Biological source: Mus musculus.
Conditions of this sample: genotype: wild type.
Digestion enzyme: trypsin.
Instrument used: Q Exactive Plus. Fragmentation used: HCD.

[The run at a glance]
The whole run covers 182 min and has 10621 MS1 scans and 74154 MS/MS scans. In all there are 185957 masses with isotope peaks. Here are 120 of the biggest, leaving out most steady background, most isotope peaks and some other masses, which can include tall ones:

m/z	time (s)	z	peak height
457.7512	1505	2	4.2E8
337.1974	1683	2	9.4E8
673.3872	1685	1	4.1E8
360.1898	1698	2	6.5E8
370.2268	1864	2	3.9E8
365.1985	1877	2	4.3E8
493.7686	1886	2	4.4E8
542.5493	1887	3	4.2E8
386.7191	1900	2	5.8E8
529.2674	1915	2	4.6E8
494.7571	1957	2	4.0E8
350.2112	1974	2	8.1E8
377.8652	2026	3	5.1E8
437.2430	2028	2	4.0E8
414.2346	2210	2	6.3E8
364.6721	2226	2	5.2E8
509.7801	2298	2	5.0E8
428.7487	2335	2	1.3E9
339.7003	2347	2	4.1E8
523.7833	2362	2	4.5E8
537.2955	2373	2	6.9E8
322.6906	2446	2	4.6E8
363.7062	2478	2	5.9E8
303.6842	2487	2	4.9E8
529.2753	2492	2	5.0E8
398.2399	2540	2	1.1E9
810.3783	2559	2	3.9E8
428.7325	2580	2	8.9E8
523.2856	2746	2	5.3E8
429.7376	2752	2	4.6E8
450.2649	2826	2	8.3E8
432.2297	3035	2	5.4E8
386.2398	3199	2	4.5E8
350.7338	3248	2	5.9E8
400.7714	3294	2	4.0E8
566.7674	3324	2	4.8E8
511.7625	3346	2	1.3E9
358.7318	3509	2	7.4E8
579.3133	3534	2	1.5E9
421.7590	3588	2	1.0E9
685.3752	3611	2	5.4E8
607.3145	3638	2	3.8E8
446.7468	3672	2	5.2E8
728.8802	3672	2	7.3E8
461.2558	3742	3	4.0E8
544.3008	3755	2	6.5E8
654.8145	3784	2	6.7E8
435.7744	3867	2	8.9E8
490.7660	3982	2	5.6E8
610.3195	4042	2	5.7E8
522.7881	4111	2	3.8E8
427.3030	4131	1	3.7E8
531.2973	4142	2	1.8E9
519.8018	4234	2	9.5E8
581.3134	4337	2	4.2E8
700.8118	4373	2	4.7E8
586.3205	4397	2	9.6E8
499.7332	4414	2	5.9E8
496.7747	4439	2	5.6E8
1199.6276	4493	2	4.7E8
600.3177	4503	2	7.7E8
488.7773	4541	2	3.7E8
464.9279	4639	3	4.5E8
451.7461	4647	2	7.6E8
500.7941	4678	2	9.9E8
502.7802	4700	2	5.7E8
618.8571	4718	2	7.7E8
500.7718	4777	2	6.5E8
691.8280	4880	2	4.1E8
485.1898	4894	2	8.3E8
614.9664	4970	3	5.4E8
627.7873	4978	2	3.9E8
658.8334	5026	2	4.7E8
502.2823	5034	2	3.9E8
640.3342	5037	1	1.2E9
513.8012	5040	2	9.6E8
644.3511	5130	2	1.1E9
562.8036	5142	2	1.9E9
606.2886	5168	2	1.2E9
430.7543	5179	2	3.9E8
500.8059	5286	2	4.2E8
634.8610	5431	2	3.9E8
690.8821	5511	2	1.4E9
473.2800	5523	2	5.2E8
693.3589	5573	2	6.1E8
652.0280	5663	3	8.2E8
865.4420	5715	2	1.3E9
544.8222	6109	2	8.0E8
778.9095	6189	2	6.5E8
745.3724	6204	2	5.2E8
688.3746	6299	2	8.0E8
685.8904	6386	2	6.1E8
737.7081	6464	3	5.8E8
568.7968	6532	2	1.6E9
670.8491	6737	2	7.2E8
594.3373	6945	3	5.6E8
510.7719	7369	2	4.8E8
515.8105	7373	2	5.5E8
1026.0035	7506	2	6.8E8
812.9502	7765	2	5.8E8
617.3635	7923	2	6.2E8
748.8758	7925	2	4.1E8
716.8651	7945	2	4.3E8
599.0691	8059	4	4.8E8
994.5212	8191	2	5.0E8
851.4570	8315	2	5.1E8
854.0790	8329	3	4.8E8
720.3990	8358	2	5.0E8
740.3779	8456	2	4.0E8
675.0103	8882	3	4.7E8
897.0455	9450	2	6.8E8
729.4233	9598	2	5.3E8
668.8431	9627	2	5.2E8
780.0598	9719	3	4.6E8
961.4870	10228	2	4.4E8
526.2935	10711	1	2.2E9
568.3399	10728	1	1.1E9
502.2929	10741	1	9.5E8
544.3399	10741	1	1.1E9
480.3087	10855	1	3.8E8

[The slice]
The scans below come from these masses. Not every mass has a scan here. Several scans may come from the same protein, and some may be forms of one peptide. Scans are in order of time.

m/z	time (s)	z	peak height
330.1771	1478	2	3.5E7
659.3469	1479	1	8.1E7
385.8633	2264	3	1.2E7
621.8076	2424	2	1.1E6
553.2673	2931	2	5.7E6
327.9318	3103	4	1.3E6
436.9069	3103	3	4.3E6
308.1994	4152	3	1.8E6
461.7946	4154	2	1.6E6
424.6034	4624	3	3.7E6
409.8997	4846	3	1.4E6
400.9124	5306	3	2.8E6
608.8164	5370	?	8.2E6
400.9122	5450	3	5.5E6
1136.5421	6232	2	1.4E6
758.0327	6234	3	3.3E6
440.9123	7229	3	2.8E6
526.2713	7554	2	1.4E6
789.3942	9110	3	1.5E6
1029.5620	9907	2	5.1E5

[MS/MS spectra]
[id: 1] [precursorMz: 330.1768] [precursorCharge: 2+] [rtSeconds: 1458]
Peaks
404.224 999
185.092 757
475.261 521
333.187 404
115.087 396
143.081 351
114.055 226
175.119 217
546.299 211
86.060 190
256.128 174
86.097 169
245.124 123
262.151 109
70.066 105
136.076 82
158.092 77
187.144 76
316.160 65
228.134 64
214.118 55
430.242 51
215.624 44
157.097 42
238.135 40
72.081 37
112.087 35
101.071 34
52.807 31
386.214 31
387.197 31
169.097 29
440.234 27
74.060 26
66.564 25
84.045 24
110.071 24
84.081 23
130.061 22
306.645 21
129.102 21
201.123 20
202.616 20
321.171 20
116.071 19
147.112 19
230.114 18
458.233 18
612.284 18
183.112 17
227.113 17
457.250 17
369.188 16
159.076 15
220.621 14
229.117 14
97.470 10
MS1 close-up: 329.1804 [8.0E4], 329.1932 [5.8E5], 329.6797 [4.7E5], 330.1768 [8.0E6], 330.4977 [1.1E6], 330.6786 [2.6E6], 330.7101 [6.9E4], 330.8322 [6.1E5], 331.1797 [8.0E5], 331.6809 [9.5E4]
Fragment ions:
y1 175.12
y2 262.15
y3 333.19
y4 404.22
y4++ 202.62
y5 475.26
y5++ 238.14
y6 546.30
b1 114.06
b2 185.09
b3 256.13
y1-NH3 158.09
y2-NH3 245.12
y3-NH3 316.16
y4-H2O 386.21
y4-NH3 387.20
y5-H2O 457.25
y5-NH3 458.23
a1 86.06
a2 157.10
a3 228.13
p-H2O++ 321.17
internal AA-CO 115.09
internal AA 143.08
internal AS 159.08
internal AAA 214.12
internal AAS 230.11
imm(R-NH3) 112.09
Peptide call: (+42.01)-AAAAASR
Conf.: secure

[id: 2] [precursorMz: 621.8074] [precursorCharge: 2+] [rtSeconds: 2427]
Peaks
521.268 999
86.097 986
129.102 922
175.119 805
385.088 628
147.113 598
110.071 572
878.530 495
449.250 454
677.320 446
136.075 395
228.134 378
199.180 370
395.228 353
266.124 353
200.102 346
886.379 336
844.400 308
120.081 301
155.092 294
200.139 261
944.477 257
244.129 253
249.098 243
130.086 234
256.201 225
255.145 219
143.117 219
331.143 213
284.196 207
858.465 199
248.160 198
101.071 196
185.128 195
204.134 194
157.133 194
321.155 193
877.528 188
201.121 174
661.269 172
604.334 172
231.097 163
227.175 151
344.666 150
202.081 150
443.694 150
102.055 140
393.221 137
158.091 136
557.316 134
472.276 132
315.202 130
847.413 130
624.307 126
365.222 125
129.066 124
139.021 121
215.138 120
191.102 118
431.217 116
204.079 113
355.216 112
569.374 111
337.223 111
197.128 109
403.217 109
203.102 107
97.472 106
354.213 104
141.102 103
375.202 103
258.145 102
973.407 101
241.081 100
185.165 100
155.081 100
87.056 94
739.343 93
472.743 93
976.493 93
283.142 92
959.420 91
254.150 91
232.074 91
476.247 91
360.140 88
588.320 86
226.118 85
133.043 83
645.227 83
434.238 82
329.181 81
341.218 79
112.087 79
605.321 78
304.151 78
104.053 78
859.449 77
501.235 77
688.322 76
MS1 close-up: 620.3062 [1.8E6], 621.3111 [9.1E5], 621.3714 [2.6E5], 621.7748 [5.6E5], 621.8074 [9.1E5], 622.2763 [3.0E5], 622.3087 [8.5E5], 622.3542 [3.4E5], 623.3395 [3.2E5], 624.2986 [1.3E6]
Fragment ions:
y1 175.12
y7 677.32
y10 944.48
y10++ 472.74
y11++ 521.27
b2 202.08
y1-NH3 158.09
imm(L/I) 86.10
imm(N) 87.06
imm(R-NH3) 112.09
Peptide call: SNPPGIPSSGSSR
Conf.: favoured

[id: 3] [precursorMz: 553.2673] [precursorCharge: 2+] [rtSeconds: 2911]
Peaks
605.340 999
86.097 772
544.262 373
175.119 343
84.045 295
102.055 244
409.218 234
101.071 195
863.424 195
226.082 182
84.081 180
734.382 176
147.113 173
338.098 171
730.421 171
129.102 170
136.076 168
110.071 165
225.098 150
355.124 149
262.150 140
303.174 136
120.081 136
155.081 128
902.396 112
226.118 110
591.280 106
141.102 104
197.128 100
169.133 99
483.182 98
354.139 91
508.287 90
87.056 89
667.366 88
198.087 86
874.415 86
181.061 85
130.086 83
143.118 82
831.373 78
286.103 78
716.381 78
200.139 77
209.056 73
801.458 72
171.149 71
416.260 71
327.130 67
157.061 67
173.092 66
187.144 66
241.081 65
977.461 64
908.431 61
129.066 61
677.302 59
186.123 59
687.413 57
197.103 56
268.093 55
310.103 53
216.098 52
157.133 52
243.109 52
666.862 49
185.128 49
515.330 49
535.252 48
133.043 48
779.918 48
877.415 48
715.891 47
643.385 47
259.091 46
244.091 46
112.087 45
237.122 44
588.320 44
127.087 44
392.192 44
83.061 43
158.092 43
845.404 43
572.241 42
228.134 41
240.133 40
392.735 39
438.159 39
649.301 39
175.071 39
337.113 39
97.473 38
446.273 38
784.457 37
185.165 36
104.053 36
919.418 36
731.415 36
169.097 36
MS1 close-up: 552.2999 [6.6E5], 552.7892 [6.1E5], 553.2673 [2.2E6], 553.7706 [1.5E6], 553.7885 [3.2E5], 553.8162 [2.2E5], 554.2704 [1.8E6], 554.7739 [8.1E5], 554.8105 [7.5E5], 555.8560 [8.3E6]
Fragment ions:
y1 175.12
y2 262.15
y3 409.22
y4 508.29
y5 605.34
y5++ 303.17
y6 734.38
y7 863.42
y8 977.46
b2 243.11
y1-NH3 158.09
y3-NH3 392.19
b2-H2O 225.10
b2-NH3 226.08
b3-H2O 354.14
b3-NH3 355.12
b4-H2O 483.18
a1 101.07
p-H2O++ 544.26
imm(E-H2O) 84.05
imm(N) 87.06
imm(E) 102.06
imm(R-NH3) 112.09
imm(F) 120.08
Peptide call: QNEEPVFSR
Conf.: secure

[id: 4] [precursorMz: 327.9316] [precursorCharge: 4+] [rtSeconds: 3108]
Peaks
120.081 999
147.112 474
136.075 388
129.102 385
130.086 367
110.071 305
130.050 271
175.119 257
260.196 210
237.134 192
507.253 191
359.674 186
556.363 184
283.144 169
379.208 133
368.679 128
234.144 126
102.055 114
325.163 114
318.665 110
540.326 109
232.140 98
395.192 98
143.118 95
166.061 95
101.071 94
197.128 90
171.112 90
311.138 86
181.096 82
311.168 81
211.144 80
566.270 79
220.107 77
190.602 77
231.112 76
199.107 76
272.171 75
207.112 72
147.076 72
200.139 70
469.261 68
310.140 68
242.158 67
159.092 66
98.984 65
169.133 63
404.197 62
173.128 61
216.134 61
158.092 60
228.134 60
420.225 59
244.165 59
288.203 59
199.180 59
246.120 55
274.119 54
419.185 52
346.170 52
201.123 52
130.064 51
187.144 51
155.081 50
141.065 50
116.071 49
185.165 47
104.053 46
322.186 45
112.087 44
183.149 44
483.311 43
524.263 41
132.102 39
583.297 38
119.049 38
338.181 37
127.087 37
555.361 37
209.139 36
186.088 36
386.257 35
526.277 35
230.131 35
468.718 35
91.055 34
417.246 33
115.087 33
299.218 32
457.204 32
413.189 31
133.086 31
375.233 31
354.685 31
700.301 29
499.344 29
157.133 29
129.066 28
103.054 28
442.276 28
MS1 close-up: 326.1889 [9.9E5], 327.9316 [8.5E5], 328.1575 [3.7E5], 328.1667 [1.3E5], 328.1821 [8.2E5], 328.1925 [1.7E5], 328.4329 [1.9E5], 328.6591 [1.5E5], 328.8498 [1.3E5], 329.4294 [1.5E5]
Fragment ions:
y1 147.11
y2 260.20
y3++ 187.14
b2 237.13
b5++ 325.16
b6++ 368.68
b6+++ 246.12
b7++ 404.20
b8++ 468.72
y1-H2O 129.10
y1-NH3 130.09
y6-NH3++ 322.19
b6-H2O++ 359.67
b7-H2O++ 395.19
a2 209.14
internal HFQ 413.19
imm(Q) 101.07
imm(E) 102.06
imm(H) 110.07
imm(F) 120.08
Peptide call: VHFQHSAELIK
Conf.: secure

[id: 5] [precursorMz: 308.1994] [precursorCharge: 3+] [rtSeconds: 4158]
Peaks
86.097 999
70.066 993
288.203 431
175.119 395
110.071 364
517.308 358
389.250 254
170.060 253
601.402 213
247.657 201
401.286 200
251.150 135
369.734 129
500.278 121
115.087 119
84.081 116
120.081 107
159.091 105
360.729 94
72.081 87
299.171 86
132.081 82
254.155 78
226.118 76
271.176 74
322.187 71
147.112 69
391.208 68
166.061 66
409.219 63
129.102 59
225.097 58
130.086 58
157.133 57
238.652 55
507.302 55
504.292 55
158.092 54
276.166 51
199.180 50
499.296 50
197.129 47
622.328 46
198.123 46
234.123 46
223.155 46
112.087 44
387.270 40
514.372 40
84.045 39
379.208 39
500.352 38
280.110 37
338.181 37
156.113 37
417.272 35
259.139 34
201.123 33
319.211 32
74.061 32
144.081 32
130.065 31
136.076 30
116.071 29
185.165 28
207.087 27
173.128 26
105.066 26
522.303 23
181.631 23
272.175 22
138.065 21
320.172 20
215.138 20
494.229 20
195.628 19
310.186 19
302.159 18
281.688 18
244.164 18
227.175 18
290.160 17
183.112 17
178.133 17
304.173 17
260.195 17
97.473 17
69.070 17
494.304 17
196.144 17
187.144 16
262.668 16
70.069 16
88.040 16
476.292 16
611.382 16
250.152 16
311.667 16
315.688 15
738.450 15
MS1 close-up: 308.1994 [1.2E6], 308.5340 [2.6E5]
Fragment ions:
y1 175.12
y2 288.20
y3 401.29
y4 514.37
y5 601.40
y6++ 369.73
b3 322.19
b4 409.22
b5 522.30
y1-NH3 158.09
y2-NH3 271.18
y6-H2O++ 360.73
y7-H2O++ 417.27
b3-H2O 304.17
b4-H2O 391.21
b5-H2O 504.29
a2 157.13
a5 494.30
internal LHS-H2O 320.17
internal LHS 338.18
imm(L/I) 86.10
imm(H) 110.07
imm(R-NH3) 112.09
Peptide call: ALHSLLLR
Conf.: secure

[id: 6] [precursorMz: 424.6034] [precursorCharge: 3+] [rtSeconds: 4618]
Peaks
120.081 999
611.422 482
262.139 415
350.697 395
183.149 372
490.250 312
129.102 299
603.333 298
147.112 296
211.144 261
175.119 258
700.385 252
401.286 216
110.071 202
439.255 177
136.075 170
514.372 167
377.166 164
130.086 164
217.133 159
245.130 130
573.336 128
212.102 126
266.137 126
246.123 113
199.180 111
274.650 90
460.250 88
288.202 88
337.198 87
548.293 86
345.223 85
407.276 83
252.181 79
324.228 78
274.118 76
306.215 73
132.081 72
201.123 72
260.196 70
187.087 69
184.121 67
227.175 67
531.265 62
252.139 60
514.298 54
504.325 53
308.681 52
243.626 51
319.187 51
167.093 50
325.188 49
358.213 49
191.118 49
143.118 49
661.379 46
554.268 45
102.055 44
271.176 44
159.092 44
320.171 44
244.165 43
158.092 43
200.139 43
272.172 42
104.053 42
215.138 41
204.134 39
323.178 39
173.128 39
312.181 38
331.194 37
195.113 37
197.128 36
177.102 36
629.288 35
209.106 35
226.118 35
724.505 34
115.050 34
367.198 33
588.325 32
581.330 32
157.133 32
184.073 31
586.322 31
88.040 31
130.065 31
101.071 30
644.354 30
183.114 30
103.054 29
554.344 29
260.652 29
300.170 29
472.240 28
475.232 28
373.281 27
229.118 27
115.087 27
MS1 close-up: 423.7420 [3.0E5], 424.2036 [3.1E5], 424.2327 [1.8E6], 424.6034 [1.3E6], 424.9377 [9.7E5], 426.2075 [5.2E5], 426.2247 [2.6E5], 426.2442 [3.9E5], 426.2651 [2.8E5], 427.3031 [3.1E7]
Fragment ions:
y1 175.12
y2 288.20
y3 401.29
y4 514.37
y5 611.42
y5++ 306.22
y6 724.51
b2 200.14
b3 337.20
b5 548.29
b5++ 274.65
b6 661.38
b6++ 331.19
y1-NH3 158.09
y2-NH3 271.18
b2-NH3 183.11
b3-H2O 319.19
b3-NH3 320.17
b5-NH3 531.27
b5-NH3++ 266.14
b6-NH3 644.35
internal LPI 324.23
internal PNL 325.19
imm(H) 110.07
Peptide call: KAHPNLPILIR
Conf.: secure

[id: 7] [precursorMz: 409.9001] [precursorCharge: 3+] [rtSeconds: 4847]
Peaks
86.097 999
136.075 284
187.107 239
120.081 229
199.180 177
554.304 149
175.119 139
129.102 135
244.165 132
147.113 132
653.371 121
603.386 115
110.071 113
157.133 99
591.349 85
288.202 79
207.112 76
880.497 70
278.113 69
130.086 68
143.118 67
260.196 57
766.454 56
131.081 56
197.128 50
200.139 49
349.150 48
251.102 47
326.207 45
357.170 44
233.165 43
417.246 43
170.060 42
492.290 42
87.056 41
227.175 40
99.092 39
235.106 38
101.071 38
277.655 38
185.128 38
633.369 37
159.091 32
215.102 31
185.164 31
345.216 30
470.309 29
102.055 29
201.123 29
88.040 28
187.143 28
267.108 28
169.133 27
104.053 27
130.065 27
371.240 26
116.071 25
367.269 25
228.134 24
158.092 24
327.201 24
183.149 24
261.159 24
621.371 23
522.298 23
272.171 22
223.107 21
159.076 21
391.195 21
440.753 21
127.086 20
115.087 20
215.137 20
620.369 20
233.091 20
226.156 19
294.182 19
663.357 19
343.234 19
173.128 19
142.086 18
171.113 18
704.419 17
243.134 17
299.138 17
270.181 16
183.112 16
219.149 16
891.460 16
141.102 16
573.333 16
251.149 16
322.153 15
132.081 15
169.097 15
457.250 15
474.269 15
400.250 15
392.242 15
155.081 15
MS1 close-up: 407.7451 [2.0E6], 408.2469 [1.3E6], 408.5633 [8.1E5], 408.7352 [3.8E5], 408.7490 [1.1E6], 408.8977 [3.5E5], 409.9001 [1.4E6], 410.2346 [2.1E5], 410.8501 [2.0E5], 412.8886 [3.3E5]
Fragment ions:
y1 175.12
y2 288.20
y3 417.25
y4 554.30
y4++ 277.66
y5 653.37
y6 766.45
y7 880.50
y7++ 440.75
b2 185.13
y1-NH3 158.09
a2 157.13
internal NLV 327.20
internal AYN 349.15
internal YNL 391.20
imm(L/I) 86.10
imm(N) 87.06
imm(E) 102.06
imm(H) 110.07
imm(Y) 136.08
Peptide call: IAYNLVHELR
Conf.: secure

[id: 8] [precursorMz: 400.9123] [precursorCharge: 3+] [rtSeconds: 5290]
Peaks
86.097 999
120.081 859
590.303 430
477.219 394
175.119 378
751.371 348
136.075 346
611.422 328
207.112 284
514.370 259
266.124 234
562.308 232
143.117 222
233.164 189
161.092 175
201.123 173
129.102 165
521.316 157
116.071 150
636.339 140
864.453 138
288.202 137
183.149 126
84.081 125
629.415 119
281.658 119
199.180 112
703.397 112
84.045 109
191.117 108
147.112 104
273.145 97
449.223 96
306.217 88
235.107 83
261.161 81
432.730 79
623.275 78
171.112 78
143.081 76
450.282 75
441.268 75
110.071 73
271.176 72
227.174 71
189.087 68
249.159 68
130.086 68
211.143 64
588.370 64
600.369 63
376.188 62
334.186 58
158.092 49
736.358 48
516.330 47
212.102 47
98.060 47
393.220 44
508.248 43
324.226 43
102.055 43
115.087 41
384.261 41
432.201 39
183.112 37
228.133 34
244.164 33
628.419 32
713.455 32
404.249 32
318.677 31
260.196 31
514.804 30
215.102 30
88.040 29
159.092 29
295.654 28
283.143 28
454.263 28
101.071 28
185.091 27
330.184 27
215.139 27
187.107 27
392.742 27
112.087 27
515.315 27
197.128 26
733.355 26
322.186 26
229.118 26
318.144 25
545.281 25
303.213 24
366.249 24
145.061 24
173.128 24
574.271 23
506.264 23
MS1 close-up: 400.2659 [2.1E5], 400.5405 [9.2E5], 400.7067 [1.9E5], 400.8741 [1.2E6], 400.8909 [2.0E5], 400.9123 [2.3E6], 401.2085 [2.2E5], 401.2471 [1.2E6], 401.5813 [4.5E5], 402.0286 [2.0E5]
Relative to scan 6, this peptide measures about 71.07 Da lighter. The peaks in common include scan 6's y1, y2, y4, y5 and y5++. Shifted by that mass, divided by the ion's charge: that scan's b3 to 266.12 (b2 here), b5 to 477.22 (b4 here), b6 to 590.30 (b5 here), b6++ to 295.65 (b5++ here).
Fragment ions:
y1 175.12
y2 288.20
y4 514.37
y5 611.42
y5++ 306.22
b2 266.12
b4 477.22
b5 590.30
b5++ 295.65
y1-NH3 158.09
y2-NH3 271.18
y3-NH3 384.26
a1 101.07
a4 449.22
a5 562.31
internal LPI 324.23
imm(L/I) 86.10
imm(H) 110.07
imm(R-NH3) 112.09
Peptide call: (+57.02)-AHPNLPILIR
Conf.: uncertain
Alternative assignments: AH(+57.02)PNLPILIR, outside chance
The doubt is over which residue is modified.

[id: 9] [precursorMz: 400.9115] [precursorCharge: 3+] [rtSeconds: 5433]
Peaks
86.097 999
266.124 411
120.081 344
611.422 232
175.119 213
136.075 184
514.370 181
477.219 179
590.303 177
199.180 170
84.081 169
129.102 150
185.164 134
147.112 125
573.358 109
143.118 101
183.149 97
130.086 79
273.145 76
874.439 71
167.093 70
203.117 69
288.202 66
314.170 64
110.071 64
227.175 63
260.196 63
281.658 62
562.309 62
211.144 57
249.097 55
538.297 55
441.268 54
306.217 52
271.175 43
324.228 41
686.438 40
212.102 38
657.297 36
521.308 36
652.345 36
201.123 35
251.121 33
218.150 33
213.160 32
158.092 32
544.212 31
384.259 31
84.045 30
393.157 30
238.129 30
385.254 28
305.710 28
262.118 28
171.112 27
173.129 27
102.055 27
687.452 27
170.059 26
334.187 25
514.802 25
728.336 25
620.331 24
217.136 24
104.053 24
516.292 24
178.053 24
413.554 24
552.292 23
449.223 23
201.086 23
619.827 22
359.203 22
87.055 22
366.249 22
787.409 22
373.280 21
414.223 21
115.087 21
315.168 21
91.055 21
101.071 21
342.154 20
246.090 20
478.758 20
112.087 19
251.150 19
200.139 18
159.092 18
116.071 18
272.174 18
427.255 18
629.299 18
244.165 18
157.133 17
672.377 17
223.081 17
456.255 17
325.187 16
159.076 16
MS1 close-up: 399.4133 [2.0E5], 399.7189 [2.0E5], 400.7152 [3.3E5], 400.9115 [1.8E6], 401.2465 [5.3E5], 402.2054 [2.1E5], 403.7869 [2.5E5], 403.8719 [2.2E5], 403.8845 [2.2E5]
Against scan 6, this peptide measures about 71.08 Da lighter. Recurring here: scan 6's y1, y2, y4, y5 and y5++. Shifted by that mass: scan 6's b3 to 266.12 (b2 here), b5 to 477.22 (b4 here), b6 to 590.30 (b5 here).
Fragment ions:
y1 175.12
y2 288.20
y4 514.37
y5 611.42
y5++ 306.22
b2 266.12
b4 477.22
b5 590.30
y1-NH3 158.09
y2-NH3 271.18
y3-NH3 384.26
a2 238.13
a4 449.22
a5 562.31
internal LP-CO 183.15
internal IL-CO 199.18
internal LP 211.14
internal PN 212.10
internal IL 227.18
internal LPI 324.23
internal PNL 325.19
imm(L/I) 86.10
imm(N) 87.06
imm(H) 110.07
imm(R-NH3) 112.09
Peptide call: AH(+57.02)PNLPILIR
Conf.: uncertain
Alternative assignments: (+57.02)-AHPNLPILIR, outside chance
The doubt is over which residue is modified.

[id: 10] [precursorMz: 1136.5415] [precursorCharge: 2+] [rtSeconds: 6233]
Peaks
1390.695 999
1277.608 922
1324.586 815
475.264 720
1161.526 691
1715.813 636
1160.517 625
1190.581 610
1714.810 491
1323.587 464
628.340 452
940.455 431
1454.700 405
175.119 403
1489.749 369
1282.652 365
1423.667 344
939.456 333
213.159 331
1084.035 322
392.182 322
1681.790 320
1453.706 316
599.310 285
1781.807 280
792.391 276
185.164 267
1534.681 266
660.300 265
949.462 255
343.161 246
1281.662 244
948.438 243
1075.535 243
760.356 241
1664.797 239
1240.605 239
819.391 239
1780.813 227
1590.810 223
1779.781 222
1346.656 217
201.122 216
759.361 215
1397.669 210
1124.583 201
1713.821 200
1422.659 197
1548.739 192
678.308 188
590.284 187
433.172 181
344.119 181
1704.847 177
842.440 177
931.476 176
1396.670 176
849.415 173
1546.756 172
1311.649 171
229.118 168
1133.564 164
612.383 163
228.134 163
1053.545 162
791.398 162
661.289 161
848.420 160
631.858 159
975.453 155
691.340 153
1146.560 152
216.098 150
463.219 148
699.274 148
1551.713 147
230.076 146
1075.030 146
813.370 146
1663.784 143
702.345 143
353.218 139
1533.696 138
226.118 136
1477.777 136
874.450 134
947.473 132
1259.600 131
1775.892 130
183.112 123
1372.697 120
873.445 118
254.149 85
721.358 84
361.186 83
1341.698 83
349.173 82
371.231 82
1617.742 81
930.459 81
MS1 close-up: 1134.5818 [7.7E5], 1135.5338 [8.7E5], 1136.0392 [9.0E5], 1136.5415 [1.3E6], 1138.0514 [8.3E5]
Fragment ions:
y3 349.17
y5 599.31
y7 819.39
y8 948.44
y10 1160.52
y11 1323.59
y12 1422.66
y14 1663.78
b3 228.13
b4 343.16
b8 848.42
b9 947.47
y13-NH3 1533.70
b7-H2O 702.35
b9-NH3 930.46
b11-NH3 1190.58
y10 isotope 1161.53
y11 isotope 1324.59
y12 isotope 1423.67
y14 isotope 1664.80
Peptide call: AGVN(+0.98)YTLQVYPDEGYHISDK isolated at M+2
Conf.: probable

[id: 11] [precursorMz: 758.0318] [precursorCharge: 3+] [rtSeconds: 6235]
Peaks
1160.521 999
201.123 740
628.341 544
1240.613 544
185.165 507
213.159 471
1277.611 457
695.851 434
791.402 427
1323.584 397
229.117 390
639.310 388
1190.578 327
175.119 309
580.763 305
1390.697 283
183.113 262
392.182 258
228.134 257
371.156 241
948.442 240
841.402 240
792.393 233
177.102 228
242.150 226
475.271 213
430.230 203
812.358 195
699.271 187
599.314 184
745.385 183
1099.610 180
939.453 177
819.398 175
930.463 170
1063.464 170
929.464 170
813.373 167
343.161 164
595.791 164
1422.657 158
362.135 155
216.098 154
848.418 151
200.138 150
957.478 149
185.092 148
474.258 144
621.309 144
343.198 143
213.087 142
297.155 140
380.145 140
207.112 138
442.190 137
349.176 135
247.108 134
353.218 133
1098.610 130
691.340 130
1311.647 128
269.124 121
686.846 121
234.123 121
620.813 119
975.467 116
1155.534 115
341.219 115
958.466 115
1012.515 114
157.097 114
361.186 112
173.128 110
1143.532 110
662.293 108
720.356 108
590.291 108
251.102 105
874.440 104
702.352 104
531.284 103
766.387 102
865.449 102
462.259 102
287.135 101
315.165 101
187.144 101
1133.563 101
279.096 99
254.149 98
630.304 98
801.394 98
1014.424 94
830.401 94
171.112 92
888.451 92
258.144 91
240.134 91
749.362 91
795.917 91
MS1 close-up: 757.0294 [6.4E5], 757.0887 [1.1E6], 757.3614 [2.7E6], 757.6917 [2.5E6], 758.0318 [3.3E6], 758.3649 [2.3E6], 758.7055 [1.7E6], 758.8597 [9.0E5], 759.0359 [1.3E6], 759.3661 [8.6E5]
Fragment ions:
y3 349.18
y4 462.26
y5 599.31
y7 819.40
y8 948.44
y9 1063.46
y10 1160.52
y10++ 580.76
y11 1323.58
y11++ 662.29
y12 1422.66
b3 228.13
b4 343.16
b7 720.36
b8 848.42
y7-H2O 801.39
b7-H2O 702.35
b8-H2O 830.40
b9-H2O 929.46
b9-NH3 930.46
b11-NH3 1190.58
a3 200.14
a4 315.17
internal LQV 341.22
internal TLQ 343.20
internal N(+0.98)YT-H2O 362.14
internal N(+0.98)YT 380.15
internal PDEGYH 699.27
Peptide call: AGVN(+0.98)YTLQVYPDEGYHISDK isolated at M+2
Conf.: probable

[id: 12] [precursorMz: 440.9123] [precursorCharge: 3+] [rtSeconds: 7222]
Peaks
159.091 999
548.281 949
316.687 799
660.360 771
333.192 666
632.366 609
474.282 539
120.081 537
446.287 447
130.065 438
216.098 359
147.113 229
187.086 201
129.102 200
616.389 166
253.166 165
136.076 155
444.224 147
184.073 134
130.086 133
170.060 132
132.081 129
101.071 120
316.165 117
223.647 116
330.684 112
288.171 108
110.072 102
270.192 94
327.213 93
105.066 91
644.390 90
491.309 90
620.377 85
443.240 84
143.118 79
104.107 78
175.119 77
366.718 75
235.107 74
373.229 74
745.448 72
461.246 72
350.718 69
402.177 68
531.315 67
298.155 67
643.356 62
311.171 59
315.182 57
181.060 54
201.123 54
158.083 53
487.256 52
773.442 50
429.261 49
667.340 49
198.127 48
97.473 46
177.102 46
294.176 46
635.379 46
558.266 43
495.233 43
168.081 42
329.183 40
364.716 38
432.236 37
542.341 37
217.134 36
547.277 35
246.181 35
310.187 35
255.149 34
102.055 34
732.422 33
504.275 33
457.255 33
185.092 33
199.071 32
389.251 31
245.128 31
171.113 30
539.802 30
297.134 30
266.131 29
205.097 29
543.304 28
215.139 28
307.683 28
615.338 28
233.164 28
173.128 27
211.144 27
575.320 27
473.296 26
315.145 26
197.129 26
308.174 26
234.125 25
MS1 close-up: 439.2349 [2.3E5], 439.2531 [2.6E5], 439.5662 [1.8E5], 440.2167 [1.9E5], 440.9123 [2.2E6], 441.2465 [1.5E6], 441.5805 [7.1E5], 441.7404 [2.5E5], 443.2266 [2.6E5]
Fragment ions:
y1 147.11
y2 333.19
y3 461.25
y4 548.28
b2 270.19
b3 327.21
b4 474.28
b5 660.36
b5++ 330.68
b6 773.44
y1-H2O 129.10
y1-NH3 130.09
y2-H2O 315.18
y2-NH3 316.17
y3-H2O 443.24
y3-NH3 444.22
y4-NH3++ 266.13
y5-H2O 643.36
b2-NH3 253.17
b3-NH3 310.19
b4-NH3 457.26
a4 446.29
a5 632.37
a6 745.45
internal LS-CO 173.13
internal GF-CO 177.10
internal LS 201.12
internal GF 205.10
internal SQ 216.10
internal LSQ-H2O 311.17
internal QW 315.15
internal LSQ 329.18
internal SQW 402.18
internal RGFW 547.28
imm(Q) 101.07
imm(F) 120.08
imm(W) 159.09
Peptide call: LRGFWLSQWK
Conf.: secure

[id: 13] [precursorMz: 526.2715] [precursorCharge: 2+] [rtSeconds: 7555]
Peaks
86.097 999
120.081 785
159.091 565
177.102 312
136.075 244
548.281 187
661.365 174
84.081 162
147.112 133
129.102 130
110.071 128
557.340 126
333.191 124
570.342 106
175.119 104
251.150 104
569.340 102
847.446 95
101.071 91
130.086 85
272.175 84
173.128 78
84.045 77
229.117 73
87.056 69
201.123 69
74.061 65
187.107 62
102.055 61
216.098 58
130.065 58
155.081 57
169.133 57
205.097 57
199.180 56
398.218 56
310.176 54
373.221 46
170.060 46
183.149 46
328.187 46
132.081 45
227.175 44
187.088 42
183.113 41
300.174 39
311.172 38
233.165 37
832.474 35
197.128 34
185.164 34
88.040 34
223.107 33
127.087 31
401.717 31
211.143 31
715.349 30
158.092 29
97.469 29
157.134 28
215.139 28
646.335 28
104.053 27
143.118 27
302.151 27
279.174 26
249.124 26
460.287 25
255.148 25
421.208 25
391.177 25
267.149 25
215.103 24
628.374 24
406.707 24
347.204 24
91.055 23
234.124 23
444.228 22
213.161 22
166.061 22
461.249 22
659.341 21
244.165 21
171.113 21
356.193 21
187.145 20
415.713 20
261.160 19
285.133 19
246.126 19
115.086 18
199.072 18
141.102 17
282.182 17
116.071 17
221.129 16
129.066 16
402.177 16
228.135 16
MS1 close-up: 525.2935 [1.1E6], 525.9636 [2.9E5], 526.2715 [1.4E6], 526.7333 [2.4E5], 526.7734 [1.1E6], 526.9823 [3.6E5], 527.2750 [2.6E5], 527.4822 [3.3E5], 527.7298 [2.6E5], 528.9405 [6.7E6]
Relative to scan 12, the neutral mass is about 269.19 Da lighter. Shared peaks include scan 12's y1, y2, y3 and y4. Shifted by that mass: scan 12's b4 to 205.10 (b2 here), b5 to 391.18 (b3 here).
Fragment ions:
y1 147.11
y2 333.19
y3 461.25
y4 548.28
y5 661.37
y6 847.45
b2 205.10
b3 391.18
y1-H2O 129.10
y1-NH3 130.09
y6-NH3++ 415.71
b2-H2O 187.09
a2 177.10
internal LS-CO 173.13
internal LS-H2O 183.11
internal LS 201.12
internal SQ 216.10
internal SQW 402.18
imm(Q-NH3) 84.05
imm(K-NH3) 84.08
imm(L/I) 86.10
imm(Q) 101.07
imm(F) 120.08
imm(W) 159.09
Peptide call: GFWLSQWK
Conf.: secure

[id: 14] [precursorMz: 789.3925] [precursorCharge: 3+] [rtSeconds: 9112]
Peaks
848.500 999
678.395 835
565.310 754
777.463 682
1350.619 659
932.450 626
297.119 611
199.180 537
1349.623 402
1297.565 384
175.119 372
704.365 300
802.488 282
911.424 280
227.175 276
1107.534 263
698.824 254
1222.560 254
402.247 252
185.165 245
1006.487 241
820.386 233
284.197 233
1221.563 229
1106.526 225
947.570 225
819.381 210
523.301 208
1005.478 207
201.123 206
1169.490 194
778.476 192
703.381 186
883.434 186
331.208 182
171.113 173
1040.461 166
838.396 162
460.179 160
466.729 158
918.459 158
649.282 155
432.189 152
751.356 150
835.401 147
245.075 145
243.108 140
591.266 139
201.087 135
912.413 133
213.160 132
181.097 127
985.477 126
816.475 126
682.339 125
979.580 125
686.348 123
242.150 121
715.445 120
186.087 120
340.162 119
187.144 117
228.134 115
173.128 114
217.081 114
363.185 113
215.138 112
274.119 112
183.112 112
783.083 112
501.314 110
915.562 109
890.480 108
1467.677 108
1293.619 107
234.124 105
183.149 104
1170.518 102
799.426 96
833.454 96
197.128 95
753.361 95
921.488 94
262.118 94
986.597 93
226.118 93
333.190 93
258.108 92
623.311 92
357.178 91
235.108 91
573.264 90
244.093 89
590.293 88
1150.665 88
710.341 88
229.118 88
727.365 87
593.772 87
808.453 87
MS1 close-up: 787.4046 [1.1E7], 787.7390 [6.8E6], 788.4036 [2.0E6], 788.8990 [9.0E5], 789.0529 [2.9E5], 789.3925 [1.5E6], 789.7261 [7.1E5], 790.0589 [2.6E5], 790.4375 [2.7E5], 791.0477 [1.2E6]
Fragment ions:
y3 363.19
y8 835.40
y9 932.45
y9++ 466.73
b2 243.11
b5 590.29
b6 703.38
b7 816.48
b4-NH3 460.18
b5-NH3 573.26
b6-NH3 686.35
b7-NH3 799.43
Peptide call: NQYALLLIMDEEPGGQMVTDK isolated at M+1
Conf.: favoured

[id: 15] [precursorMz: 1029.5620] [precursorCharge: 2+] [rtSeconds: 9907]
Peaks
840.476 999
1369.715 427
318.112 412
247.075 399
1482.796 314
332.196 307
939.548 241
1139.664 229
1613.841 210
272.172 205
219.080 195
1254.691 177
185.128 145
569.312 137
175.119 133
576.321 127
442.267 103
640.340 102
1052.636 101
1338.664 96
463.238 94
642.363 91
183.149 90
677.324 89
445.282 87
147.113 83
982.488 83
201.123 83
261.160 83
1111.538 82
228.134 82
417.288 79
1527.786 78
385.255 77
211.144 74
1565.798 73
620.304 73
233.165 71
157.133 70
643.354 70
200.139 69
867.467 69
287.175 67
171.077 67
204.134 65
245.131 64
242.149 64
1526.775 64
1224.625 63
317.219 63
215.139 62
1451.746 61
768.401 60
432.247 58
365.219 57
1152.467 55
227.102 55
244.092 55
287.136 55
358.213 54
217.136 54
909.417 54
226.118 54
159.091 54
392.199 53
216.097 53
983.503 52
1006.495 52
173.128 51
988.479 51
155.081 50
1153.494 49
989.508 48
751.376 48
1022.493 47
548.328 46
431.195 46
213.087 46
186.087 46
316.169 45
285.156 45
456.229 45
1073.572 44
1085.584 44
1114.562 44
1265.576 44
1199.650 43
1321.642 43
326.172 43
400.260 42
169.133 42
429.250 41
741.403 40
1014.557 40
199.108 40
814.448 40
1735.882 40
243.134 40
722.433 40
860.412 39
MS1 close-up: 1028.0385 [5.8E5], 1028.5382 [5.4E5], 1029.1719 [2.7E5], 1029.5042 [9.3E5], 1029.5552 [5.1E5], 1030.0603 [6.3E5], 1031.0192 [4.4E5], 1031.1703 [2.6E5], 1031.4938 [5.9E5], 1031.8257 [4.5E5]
Fragment ions:
y1 175.12
y2 272.17
y3 385.26
y7 840.48
y8 939.55
y9 1052.64
y10 1139.66
y11 1254.69
y12 1369.72
y13 1482.80
y14 1613.84
b2 185.13
b3 332.20
b4 445.28
b5 576.32
b9 1006.50
b9-H2O 988.48
a2 157.13
a4 417.29
a5 548.33
internal SL-CO 173.13
internal IP-CO 183.15
internal SL 201.12
internal IP 211.14
internal LM-CO 217.14
internal FL-CO 233.17
internal LM 245.13
internal FL 261.16
internal LMI 358.21
internal FLM 392.20
internal PNMI 456.23
internal AFLM 463.24
internal PNMII 569.31
Peptide call: LAFLMIN(+0.98)DSLVPNMIIPR
Conf.: secure

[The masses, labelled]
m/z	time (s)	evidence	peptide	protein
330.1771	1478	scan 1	(+42.01)-AAAAASR	Ndufa2 (or a close relative)
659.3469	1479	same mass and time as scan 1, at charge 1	(+42.01)-AAAAASR	Ndufa2 (or a close relative)
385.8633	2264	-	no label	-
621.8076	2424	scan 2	SNPPGIPSSGSSR (uncertain)	-
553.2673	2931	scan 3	QNEEPVFSR	Dpp10
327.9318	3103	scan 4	VHFQHSAELIK	Dpp10
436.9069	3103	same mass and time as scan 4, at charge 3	VHFQHSAELIK	Dpp10
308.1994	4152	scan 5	ALHSLLLR	Pafah1b3
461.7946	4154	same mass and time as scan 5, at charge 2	ALHSLLLR	Pafah1b3
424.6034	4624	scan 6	KAHPNLPILIR	Ndufa2
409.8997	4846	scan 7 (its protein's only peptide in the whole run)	IAYNLVHELR	Trappc11 (rests on one peptide)
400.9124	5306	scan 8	(+57.02)-AHPNLPILIR (uncertain)	Ndufa2, if the peptide is right
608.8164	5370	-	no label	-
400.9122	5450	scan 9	AH(+57.02)PNLPILIR (uncertain)	Ndufa2, if the peptide is right
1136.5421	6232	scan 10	AGVN(+0.98)YTLQVYPDEGYHISDK isolated at M+2	Dpp10
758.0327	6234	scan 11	AGVN(+0.98)YTLQVYPDEGYHISDK isolated at M+2	Dpp10
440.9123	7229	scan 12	LRGFWLSQWK	Mecr
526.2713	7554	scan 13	GFWLSQWK	Mecr
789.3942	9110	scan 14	NQYALLLIMDEEPGGQMVTDK isolated at M+1 (uncertain)	Dpp10, if the peptide is right
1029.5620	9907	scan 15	LAFLMIN(+0.98)DSLVPNMIIPR	Dpp10

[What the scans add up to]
- Scans 1 and 6: 2 peptides of NADH dehydrogenase [ubiquinone] 1 alpha subcomplex subunit 2 (Ndufa2, Q9CQ75). These scans cover residues 2-8 and 46-56 of its 99 residues. 1 of the peptides could also come from a close relative. Scans 8 and 9 may belong here too.
- Scans 3, 4, 10, 11 and 15: 4 peptides of Inactive dipeptidyl peptidase 10 (Dpp10, Q6NXK7). These scans cover residues 252-269, 372-380, 731-741 and 746-765 of its 797 residues. Scan 14 may belong here too.
- Scans 12 and 13: 2 peptides of Enoyl-[acyl-carrier-protein] reductase, mitochondrial (Mecr, Q9DCS3). These scans cover residues 307-316 of its 373 residues.